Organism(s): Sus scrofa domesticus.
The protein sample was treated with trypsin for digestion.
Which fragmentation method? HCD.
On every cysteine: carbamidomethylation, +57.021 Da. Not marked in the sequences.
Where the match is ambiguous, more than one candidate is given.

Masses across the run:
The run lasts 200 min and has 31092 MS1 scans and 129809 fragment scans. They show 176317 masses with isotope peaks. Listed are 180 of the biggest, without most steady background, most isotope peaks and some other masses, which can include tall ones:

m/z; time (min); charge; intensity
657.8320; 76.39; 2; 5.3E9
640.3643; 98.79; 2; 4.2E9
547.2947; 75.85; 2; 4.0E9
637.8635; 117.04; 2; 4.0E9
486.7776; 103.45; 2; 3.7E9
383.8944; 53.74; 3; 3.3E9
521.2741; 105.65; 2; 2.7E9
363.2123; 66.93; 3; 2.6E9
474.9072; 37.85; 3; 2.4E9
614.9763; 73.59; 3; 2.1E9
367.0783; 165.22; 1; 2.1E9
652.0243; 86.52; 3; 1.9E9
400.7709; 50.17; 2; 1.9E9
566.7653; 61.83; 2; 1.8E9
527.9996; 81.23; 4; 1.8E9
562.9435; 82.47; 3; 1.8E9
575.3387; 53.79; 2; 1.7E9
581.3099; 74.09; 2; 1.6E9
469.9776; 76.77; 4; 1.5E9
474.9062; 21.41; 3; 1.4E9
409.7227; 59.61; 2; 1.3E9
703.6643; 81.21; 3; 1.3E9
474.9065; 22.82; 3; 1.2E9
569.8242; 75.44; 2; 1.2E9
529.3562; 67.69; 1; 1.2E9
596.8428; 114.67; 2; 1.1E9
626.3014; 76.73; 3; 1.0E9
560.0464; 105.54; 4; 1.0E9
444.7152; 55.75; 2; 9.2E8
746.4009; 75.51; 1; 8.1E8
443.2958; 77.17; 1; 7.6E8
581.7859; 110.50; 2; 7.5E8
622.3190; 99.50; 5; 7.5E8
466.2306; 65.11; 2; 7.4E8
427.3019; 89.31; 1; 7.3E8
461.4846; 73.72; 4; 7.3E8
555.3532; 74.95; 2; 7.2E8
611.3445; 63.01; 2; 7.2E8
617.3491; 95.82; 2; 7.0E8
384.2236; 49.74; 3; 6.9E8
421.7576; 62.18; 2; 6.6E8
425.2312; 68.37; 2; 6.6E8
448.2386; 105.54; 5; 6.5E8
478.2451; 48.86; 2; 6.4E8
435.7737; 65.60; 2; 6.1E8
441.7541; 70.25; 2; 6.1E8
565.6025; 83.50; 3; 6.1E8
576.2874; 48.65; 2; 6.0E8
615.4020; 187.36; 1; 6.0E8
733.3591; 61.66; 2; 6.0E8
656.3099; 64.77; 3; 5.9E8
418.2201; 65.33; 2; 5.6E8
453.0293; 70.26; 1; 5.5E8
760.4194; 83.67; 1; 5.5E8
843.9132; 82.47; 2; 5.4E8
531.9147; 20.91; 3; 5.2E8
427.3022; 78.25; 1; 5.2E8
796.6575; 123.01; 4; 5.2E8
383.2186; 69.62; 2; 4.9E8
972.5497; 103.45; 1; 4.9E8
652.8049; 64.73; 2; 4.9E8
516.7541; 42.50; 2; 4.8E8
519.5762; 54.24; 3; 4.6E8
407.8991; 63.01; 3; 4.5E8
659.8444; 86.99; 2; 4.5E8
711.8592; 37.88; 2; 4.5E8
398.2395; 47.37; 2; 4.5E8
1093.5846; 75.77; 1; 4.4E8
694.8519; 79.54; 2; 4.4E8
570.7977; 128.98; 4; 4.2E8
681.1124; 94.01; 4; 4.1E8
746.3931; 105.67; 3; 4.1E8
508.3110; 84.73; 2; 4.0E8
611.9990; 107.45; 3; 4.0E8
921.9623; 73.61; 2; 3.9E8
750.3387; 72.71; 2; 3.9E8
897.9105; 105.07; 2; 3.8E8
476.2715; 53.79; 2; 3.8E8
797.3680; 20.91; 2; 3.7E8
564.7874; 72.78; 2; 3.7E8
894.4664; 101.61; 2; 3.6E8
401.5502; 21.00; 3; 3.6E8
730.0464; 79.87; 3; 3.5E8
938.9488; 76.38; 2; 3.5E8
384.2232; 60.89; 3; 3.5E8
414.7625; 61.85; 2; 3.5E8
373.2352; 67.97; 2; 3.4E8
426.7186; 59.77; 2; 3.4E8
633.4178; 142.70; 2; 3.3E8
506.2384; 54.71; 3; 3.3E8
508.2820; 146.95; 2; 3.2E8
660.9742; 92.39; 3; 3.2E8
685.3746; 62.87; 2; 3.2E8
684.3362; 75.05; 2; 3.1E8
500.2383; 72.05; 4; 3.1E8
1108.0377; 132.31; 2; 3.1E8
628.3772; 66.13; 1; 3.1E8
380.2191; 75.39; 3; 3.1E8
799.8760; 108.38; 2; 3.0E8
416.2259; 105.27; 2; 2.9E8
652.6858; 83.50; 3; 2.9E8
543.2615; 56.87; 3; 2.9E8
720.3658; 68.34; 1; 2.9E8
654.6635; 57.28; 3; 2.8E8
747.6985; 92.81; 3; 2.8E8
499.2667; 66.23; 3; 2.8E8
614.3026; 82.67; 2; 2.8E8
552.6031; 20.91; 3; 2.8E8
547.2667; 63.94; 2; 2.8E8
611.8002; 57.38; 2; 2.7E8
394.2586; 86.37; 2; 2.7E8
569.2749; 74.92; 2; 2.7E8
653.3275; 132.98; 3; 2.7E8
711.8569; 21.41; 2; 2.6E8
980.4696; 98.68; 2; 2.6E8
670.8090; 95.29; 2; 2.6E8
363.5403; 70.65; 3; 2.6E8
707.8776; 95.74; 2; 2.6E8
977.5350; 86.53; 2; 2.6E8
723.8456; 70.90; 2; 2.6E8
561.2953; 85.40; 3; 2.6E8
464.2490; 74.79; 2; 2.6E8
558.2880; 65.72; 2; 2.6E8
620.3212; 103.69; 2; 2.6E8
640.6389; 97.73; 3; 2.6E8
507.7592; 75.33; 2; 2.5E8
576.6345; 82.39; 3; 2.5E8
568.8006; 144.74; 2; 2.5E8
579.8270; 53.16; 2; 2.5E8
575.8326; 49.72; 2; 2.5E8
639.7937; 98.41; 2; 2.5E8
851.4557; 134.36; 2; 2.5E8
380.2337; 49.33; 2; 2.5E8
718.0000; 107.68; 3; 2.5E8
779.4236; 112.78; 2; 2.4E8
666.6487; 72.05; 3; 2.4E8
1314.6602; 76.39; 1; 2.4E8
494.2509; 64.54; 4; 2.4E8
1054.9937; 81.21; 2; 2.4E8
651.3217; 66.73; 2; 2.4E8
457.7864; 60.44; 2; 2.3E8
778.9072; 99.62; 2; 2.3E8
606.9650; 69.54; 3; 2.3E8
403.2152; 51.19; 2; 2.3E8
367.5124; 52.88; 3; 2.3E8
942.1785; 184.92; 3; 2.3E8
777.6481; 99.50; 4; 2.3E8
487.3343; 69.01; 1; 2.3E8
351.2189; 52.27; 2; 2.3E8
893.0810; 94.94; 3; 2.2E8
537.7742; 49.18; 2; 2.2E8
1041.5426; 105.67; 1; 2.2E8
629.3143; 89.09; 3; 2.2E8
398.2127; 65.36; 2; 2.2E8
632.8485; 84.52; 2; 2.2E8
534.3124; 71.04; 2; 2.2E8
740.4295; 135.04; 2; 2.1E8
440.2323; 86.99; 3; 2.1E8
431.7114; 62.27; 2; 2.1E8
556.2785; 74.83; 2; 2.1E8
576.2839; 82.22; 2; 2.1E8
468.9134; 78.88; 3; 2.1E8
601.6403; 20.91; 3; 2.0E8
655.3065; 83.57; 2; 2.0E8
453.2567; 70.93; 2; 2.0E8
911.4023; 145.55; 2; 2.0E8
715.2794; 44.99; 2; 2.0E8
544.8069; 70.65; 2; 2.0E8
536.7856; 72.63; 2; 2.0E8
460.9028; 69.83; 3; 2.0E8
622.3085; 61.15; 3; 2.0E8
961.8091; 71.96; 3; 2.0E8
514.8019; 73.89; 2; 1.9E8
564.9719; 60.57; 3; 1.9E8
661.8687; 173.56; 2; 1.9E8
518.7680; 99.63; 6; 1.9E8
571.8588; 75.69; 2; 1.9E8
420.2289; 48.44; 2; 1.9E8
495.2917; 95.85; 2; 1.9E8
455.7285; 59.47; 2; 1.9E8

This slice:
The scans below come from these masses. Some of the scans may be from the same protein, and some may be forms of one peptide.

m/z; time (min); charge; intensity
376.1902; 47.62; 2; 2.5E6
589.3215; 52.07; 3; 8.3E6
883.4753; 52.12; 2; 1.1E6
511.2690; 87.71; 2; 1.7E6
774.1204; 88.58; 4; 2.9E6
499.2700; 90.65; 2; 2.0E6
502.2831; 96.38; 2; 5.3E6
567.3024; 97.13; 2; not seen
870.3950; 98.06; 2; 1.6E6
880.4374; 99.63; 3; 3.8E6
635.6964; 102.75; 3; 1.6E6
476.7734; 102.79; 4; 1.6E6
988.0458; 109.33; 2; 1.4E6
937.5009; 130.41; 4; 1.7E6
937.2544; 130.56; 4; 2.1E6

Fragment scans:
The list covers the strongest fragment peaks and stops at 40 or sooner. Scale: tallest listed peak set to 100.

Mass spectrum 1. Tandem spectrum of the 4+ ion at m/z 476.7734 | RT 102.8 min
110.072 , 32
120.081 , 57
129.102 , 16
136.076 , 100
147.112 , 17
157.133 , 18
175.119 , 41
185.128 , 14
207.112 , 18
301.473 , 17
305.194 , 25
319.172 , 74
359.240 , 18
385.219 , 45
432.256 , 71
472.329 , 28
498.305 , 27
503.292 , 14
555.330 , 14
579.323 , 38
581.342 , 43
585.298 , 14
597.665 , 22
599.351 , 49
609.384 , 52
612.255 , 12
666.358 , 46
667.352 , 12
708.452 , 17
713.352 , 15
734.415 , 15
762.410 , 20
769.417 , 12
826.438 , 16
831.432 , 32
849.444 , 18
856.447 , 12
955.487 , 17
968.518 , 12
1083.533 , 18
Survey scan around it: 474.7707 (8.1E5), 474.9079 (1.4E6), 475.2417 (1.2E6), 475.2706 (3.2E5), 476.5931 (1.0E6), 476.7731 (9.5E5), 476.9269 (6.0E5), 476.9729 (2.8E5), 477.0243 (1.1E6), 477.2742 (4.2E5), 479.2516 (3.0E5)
Peptide candidates:
- IADRLEAGLEQVHLALR, 99%
Source protein: Dysferlin (A0A8D0WS70)
Explained peaks:
ion	m/z
immonium H	110.072
a(2)	157.133
y(1)	175.119
b(2)	185.128
y(5)^2	305.194
y(3)	359.240
b(7)^2	385.219
y(4)	472.329
y(16)^3	597.665
y(5)	609.384
y(6)	708.452
b(7)	769.417
b(8)	826.438

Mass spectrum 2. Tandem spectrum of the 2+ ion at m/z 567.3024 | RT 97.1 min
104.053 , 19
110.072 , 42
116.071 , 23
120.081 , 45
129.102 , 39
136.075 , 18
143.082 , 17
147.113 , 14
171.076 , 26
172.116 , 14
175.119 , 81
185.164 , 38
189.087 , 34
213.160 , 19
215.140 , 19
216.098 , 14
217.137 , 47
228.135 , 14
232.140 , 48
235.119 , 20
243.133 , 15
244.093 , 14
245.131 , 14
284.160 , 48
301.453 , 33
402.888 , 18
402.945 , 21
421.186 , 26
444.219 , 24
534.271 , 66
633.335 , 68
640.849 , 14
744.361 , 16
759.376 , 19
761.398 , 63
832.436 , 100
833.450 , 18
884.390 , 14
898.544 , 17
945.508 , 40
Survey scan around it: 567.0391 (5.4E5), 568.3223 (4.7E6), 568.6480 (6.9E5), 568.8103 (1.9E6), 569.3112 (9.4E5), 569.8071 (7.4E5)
Peptide candidates:
- STLAQVIMDR, 99%
Source protein: 2',3'-cyclic-nucleotide 3'-phosphodiesterase (CNP, A0A4X1U7M1)
Explained peaks:
ion	m/z
immonium M	104.053
b(2)-H2O	171.076
y(1)	175.119
int. VI-CO	185.164
b(2)	189.087
int. VI	213.160
int. TL	215.140
int. IM-CO	217.137
int. QV	228.135
int. IM	245.131
b(3)-H2O	284.160
y(3)	421.186
y(4)	534.271
y(5)	633.335
y(6)	761.398
y(7)	832.436

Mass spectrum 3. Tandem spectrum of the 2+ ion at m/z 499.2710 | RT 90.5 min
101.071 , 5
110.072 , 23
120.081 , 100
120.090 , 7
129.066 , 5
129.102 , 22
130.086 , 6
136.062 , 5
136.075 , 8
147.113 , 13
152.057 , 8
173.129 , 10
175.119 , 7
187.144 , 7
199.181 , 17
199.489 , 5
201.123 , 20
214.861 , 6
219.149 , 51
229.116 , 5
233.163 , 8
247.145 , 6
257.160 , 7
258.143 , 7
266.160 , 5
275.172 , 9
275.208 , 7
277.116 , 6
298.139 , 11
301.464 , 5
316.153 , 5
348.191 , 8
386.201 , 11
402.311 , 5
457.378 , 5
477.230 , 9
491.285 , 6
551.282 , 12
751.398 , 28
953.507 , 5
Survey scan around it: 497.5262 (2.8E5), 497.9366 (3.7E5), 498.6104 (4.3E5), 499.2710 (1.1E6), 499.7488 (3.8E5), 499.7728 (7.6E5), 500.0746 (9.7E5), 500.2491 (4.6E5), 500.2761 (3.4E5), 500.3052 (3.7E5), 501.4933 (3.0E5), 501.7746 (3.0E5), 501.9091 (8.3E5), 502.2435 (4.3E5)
Peptide candidates:
- FVSLFEQK, 95%
Source protein: Dysferlin (A0A8D0WS70)
Explained peaks:
ion	m/z
immonium Q	101.071
immonium F	120.081
y(1)-H2O	129.102
y(1)-NH3	130.086
y(1)	147.113
int. SL-CO	173.129
int. SL	201.123
a(2)	219.149
b(2)	247.145
y(2)-H2O	257.160
y(2)-NH3	258.143
y(2)	275.172
int. FE	277.116
int. SLF	348.191
y(3)-H2O	386.201
int. SLFE	477.230
y(4)	551.282
y(6)	751.398

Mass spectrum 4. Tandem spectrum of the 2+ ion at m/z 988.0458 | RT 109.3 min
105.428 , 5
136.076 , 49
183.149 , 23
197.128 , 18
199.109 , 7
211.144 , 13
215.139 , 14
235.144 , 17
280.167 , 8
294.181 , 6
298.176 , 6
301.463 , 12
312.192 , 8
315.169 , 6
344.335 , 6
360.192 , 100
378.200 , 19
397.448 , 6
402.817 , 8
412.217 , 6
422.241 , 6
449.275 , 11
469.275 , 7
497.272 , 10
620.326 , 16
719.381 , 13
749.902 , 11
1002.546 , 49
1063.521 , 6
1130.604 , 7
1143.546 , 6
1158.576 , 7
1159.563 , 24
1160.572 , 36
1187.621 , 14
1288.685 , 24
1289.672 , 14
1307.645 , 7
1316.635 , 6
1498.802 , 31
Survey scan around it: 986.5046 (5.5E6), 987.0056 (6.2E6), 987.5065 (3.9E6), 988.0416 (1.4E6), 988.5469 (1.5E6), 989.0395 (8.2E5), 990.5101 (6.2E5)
Peptide candidates:
- ITYVPITGGAPSVVTVDGTK, 90%
Source protein: Tenascin (TNC, Q29116)
Explained peaks:
ion	m/z
immonium Y	136.076
int. PI-CO	183.149
b(2)-H2O	197.128
int. PI	211.144
b(2)	215.139
int. PIT-H2O	294.181
int. PIT	312.192
b(3)-H2O	360.192
b(3)	378.200
int. PITGGA	497.272
y(6)	620.326
y(7)	719.381
y(16)^2	749.902
y(10)	1002.546
y(12)	1130.604
y(13)	1187.621
y(14)	1288.685
y(16)	1498.802

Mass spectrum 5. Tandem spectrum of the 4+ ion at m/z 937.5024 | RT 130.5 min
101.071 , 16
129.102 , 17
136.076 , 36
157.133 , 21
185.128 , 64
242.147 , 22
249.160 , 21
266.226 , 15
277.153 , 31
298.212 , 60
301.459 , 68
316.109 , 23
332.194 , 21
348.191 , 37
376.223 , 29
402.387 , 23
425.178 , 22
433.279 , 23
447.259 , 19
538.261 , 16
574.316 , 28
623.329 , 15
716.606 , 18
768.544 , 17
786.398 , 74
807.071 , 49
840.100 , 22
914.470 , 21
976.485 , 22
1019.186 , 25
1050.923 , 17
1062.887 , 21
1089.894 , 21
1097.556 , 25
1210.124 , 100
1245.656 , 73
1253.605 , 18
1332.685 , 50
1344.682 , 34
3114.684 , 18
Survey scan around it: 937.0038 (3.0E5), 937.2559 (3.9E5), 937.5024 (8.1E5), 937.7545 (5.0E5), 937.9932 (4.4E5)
Peptide candidates:
- LALYVLQQQGLVPEHVESRPLYSPLQPDIEQGK via the M+2 peak, 65%
- LALYVLQ(deam)QQGLVPEHVESRPLYSPLQPDIEQGK via the M+1 peak, 10%
- LALYVLQQ(deam)QGLVPEHVESRPLYSPLQPDIEQGK via the M+1 peak, 5%
- LALYVLQQQ(deam)GLVPEHVESRPLYSPLQPDIEQGK via the M+1 peak, 5%
A deamidated peptide is hard to tell from a heavier isotope of the unmodified one.
Source protein: Dysferlin (A0A8D0WS70)
Explained peaks under the best match:
ion	m/z
immonium Q	101.071
y(1)-H2O	129.102
immonium Y	136.076
a(2)	157.133
b(2)	185.128
int. LQ	242.147
int. LY-CO	249.160
int. LY	277.153
b(3)	298.212
y(3)	332.194
int. ALY	348.191
int. LYV	376.223
int. ALYV	447.259
y(5)	574.316
y(7)	786.398
y(21)^3	807.071
y(22)^3	840.100
y(8)	914.470
y(21)^2	1210.124
y(24)^2	1344.682

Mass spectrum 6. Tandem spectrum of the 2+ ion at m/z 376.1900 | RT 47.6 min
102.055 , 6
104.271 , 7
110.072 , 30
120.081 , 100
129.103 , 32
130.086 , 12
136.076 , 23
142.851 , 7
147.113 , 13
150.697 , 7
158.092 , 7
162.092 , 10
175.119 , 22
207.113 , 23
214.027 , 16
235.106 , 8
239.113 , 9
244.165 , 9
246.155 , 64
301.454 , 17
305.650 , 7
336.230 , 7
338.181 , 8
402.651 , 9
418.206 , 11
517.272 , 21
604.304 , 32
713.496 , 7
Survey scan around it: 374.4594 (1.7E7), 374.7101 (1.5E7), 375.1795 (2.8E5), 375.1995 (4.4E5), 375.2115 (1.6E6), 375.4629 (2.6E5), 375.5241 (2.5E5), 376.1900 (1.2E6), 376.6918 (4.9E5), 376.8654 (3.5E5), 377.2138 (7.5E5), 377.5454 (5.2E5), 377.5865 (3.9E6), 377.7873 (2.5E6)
Peptide candidates:
- FSVGDAR, 99%
Source protein: Tenascin (TNC, Q29116)
Explained peaks:
ion	m/z
immonium F	120.081
y(1)-NH3	158.092
y(1)	175.119
a(2)	207.113
b(2)	235.106
y(2)	246.155
y(4)	418.206
y(5)	517.272
y(6)	604.304

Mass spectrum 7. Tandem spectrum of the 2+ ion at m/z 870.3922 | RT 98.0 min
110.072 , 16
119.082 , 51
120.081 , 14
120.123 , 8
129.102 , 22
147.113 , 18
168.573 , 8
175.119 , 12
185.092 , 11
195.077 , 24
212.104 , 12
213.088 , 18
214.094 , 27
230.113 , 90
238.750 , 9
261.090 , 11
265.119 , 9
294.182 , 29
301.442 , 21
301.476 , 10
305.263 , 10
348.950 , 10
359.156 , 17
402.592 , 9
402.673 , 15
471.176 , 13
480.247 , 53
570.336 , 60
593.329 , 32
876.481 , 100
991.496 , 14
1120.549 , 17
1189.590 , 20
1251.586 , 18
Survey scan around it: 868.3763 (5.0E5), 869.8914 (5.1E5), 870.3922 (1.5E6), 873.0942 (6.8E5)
Peptide candidates:
- TQEEMEDPSVIGEFK via the M+1 peak, 99%
Source protein: Dysferlin (A0A8D0WS70)
Explained peaks:
ion	m/z
immonium F	120.081
y(1)-H2O	129.102
y(1)	147.113
int. PS	185.092
b(2)-H2O	212.104
b(2)-NH3	213.088
b(2)	230.113
int. EM	261.090
y(2)	294.182
b(3)	359.156
b(4)-NH3	471.176
y(4)	480.247
y(5)	593.329
y(8)	876.481
y(9)	991.496
y(10)	1120.549
y(11)	1251.586

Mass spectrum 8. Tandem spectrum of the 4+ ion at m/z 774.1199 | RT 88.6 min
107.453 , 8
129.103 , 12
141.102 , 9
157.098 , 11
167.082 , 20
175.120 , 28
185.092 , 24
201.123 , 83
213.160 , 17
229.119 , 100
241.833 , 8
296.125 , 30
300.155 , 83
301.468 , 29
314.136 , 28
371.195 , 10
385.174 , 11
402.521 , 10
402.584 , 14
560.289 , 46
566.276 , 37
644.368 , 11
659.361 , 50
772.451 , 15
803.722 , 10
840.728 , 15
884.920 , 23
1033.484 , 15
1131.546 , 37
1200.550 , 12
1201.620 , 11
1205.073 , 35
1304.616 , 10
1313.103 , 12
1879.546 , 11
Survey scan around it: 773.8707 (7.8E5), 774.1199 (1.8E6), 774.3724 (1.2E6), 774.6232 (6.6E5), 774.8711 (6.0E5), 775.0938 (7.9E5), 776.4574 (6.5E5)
Peptide candidates:
- DLAAPSEPSESVQEHTVDGENQIVFTHR via the M+1 peak, 90%
Source protein: Tenascin (TNC, Q29116)
Explained peaks:
ion	m/z
int. PS-CO	157.098
int. PS-H2O	167.082
y(1)	175.120
int. PS	185.092
a(2)	201.123
int. IV	213.160
b(2)	229.119
int. PSE-H2O	296.125
b(3)	300.155
int. PSE	314.136
b(4)	371.195
int. APSE	385.174
y(4)	560.289
y(5)	659.361
y(6)	772.451
y(21)^3	803.722
y(21)^2	1205.073
y(23)-NH3^2	1304.616
y(23)^2	1313.103

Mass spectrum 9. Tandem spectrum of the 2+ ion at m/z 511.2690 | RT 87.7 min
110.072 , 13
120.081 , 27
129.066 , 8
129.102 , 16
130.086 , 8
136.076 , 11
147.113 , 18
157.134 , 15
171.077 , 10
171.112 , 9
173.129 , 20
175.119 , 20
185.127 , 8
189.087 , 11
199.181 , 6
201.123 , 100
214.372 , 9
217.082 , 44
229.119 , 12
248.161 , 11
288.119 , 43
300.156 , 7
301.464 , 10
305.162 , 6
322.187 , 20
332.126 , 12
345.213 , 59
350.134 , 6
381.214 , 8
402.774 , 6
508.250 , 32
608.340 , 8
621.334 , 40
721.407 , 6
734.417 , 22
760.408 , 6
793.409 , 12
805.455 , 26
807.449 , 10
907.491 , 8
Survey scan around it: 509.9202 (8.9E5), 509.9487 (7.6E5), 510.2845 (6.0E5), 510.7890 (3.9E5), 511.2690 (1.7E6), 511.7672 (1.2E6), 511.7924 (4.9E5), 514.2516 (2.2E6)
Peptide candidates:
- TDALIGEFR, 99%
Source protein: Dysferlin (A0A8D0WS70)
Explained peaks:
ion	m/z
immonium F	120.081
int. AL-CO	157.134
int. IG	171.112
y(1)	175.119
int. AL	185.127
a(2)	189.087
b(2)	217.082
b(3)	288.119
int. DAL	300.156
y(2)-NH3	305.162
y(2)	322.187
y(4)	508.250
y(5)	621.334
y(6)	734.417
y(7)	805.455

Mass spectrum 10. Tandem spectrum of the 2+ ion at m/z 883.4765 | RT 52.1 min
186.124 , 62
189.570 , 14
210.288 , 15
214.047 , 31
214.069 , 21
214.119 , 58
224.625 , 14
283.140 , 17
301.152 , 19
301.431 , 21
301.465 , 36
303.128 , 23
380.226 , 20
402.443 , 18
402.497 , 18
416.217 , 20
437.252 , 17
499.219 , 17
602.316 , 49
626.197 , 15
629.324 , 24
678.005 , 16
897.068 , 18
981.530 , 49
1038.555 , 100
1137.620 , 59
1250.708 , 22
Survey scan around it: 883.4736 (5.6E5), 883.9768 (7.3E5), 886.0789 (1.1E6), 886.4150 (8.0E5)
Peptide candidates:
- NVSSQIVGPGPKPEASAK, 90%
Source protein: IST1 homolog (IST1, A0A4X1SM24)
Explained peaks:
ion	m/z
a(2)	186.124
b(2)	214.119
b(3)-H2O	283.140
b(3)	301.152
int. SSQ	303.128
int. PGPK	380.226
b(5)-NH3	499.219
y(6)	602.316
b(6)	629.324
y(10)	981.530
y(11)	1038.555
y(12)	1137.620
y(13)	1250.708

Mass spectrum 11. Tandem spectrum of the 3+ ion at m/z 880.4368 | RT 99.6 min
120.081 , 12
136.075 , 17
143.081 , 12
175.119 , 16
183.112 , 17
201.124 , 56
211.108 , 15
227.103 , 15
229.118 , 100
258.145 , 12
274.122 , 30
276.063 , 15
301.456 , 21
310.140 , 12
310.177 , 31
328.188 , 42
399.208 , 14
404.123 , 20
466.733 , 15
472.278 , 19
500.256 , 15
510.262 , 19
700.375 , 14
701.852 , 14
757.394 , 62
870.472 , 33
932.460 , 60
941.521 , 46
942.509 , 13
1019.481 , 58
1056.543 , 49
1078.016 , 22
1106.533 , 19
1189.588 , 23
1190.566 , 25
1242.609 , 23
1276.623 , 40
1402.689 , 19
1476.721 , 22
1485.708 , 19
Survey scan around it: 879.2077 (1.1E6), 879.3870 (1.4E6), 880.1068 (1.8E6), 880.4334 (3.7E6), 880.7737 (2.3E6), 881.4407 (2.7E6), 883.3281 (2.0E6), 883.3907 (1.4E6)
Peptide candidates:
- EVVVGPETTSYSLSGLSPSTHYTAR via the M+1 peak, 90%
Source protein: Tenascin (TNC, Q29116)
Explained peaks:
ion	m/z
immonium Y	136.075
y(1)	175.119
a(2)	201.124
b(2)-H2O	211.108
int. PE	227.103
b(2)	229.118
int. LSG	258.145
b(3)-H2O	310.177
b(3)	328.188
y(8)^2	466.733
y(4)	510.262
y(8)	932.460
y(9)	1019.481
y(20)^2	1078.016
y(21)^2	1106.533
y(11)	1189.588
y(12)	1276.623
y(14)	1476.721

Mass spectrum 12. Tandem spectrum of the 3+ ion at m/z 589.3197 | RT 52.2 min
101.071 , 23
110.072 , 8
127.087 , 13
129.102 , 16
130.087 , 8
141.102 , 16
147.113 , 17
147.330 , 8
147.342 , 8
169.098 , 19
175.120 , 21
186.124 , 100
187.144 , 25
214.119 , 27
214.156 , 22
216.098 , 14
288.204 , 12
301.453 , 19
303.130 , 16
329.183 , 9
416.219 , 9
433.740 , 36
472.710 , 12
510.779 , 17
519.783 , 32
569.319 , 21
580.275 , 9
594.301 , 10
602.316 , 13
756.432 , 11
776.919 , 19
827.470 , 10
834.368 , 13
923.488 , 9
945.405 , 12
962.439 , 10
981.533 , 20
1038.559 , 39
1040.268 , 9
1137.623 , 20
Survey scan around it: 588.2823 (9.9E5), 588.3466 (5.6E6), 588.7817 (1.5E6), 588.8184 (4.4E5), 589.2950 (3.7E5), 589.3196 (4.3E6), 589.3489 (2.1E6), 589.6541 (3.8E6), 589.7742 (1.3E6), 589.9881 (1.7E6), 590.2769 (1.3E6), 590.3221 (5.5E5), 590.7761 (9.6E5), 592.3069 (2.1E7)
Same neutral mass as scan 10, in a different charge state and at about the same time. Shared peaks include scan 10's b(2), y(6), y(10), y(11) and y(12).
Peptide candidates:
- NVSSQIVGPGPKPEASAK, 90%
Source protein: IST1 homolog (IST1, A0A4X1SM24)
Explained peaks:
ion	m/z
immonium Q	101.071
y(1)-H2O	129.102
y(1)-NH3	130.087
y(1)	147.113
a(2)	186.124
b(2)	214.119
int. SQ	216.098
int. SSQ	303.130
int. SQI	329.183
y(9)-H2O^2	433.740
y(11)-H2O^2	510.779
y(11)^2	519.783
y(12)^2	569.319
y(6)	602.316
y(16)^2	776.919
y(8)	827.470
y(10)	981.533
y(11)	1038.559
y(12)	1137.623

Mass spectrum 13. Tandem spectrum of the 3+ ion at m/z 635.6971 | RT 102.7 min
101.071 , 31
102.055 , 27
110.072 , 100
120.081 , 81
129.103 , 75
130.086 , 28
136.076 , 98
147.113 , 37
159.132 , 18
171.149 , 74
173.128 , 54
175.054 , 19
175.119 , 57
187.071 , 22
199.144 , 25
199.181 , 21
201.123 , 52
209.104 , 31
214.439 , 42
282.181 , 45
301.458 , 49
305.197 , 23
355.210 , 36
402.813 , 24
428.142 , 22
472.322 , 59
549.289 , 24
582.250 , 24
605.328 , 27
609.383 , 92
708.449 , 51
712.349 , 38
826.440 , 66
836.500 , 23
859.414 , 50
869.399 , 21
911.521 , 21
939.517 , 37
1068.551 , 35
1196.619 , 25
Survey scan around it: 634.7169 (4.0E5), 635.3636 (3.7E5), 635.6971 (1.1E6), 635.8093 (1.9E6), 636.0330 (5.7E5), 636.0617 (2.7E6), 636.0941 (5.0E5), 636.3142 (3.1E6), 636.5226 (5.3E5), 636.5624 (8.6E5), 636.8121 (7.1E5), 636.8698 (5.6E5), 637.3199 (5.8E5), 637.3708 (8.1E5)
Peptide candidates:
- IADRLEAGLEQVHLALR via the M+1 peak, 90%
Source protein: Dysferlin (A0A8D0WS70)
Explained peaks:
ion	m/z
immonium Q	101.071
immonium E	102.055
immonium H	110.072
y(1)	175.119
y(5)^2	305.197
y(4)	472.322
y(5)	609.383
y(6)	708.449
b(8)	826.440
y(7)	836.500
a(9)	911.521
b(9)	939.517
b(10)	1068.551
b(11)	1196.619

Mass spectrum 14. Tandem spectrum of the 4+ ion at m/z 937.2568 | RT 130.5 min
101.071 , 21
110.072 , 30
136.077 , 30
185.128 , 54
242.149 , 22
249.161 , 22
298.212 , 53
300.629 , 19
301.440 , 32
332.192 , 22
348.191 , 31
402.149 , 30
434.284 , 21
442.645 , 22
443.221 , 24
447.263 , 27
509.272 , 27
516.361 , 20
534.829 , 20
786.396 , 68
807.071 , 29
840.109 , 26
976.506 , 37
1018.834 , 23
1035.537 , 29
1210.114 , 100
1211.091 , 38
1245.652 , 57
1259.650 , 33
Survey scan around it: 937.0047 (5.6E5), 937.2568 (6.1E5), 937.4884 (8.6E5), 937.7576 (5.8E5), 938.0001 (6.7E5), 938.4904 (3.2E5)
Peptide candidates:
- LALYVLQQQGLVPEHVESRPLYSPLQPDIEQGK via the M+1 peak, 60%
Source protein: Dysferlin (A0A8D0WS70), if the peptide is right
Explained peaks:
ion	m/z
immonium Q	101.071
immonium H	110.072
immonium Y	136.077
b(2)	185.128
int. LQ	242.149
b(3)	298.212
y(3)	332.192
int. ALY	348.191
y(4)-H2O	443.221
y(7)	786.396
y(21)^3	807.071
y(22)^3	840.109
y(21)^2	1210.114
y(22)^2	1259.650

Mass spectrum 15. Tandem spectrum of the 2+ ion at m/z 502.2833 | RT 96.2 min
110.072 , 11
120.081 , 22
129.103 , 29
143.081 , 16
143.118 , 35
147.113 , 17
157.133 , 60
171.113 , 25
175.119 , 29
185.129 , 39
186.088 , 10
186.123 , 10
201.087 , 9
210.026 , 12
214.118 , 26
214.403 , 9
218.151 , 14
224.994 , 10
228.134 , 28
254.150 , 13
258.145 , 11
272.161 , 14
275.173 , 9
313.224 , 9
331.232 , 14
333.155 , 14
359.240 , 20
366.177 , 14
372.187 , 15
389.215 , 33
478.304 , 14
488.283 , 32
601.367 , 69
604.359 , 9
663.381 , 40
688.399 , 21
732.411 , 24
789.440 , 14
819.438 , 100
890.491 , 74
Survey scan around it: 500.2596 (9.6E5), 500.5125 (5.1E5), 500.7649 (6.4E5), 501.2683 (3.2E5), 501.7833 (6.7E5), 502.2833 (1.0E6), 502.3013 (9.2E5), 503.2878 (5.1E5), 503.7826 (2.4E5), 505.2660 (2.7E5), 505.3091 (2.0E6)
Peptide candidates:
- LASMLEALR, 99%
Source protein: Caveolae associated protein 3 (CAVIN3, A0A4X1SF55)
Explained peaks:
ion	m/z
a(2)	157.133
y(1)	175.119
b(2)	185.129
int. EA	201.087
b(3)-H2O	254.150
b(3)	272.161
y(3)	359.240
y(4)	488.283
y(5)	601.367
y(6)	732.411
y(7)	819.438

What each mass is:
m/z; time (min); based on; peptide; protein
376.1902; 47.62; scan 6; FSVGDAR; TNC
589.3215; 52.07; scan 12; NVSSQIVGPGPKPEASAK; IST1
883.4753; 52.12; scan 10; NVSSQIVGPGPKPEASAK; IST1
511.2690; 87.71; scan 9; TDALIGEFR; Dysferlin (A0A8D0WS70)
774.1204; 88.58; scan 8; DLAAPSEPSESVQEHTVDGENQIVFTHR via the M+1 peak; TNC
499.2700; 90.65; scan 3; FVSLFEQK; Dysferlin (A0A8D0WS70)
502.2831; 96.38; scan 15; LASMLEALR; CAVIN3
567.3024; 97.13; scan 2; STLAQVIMDR; CNP
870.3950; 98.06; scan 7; TQEEMEDPSVIGEFK via the M+1 peak; Dysferlin (A0A8D0WS70)
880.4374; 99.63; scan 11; EVVVGPETTSYSLSGLSPSTHYTAR via the M+1 peak; TNC
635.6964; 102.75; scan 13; IADRLEAGLEQVHLALR via the M+1 peak; Dysferlin (A0A8D0WS70)
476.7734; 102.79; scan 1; IADRLEAGLEQVHLALR; Dysferlin (A0A8D0WS70)
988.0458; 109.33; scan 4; ITYVPITGGAPSVVTVDGTK; TNC
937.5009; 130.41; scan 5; LALYVLQQQGLVPEHVESRPLYSPLQPDIEQGK via the M+2 peak (uncertain); Dysferlin (A0A8D0WS70)
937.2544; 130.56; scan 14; LALYVLQQQGLVPEHVESRPLYSPLQPDIEQGK via the M+1 peak (uncertain); Dysferlin (A0A8D0WS70), if the peptide is right

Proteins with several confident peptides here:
- Scans 1, 3, 5, 7, 9 and 13: 5 peptides of Dysferlin (A0A8D0WS70). These scans cover residues 328-336, 715-731, 1587-1601, 1805-1837 and 2011-2018 of its 2123 residues. Scan 14 may belong here too.
- Scans 4, 6, 8 and 11: 4 peptides of Tenascin (TNC, Q29116). These scans cover residues 76-103, 1287-1306, 1475-1499 and 1635-1641 of its 1746 residues.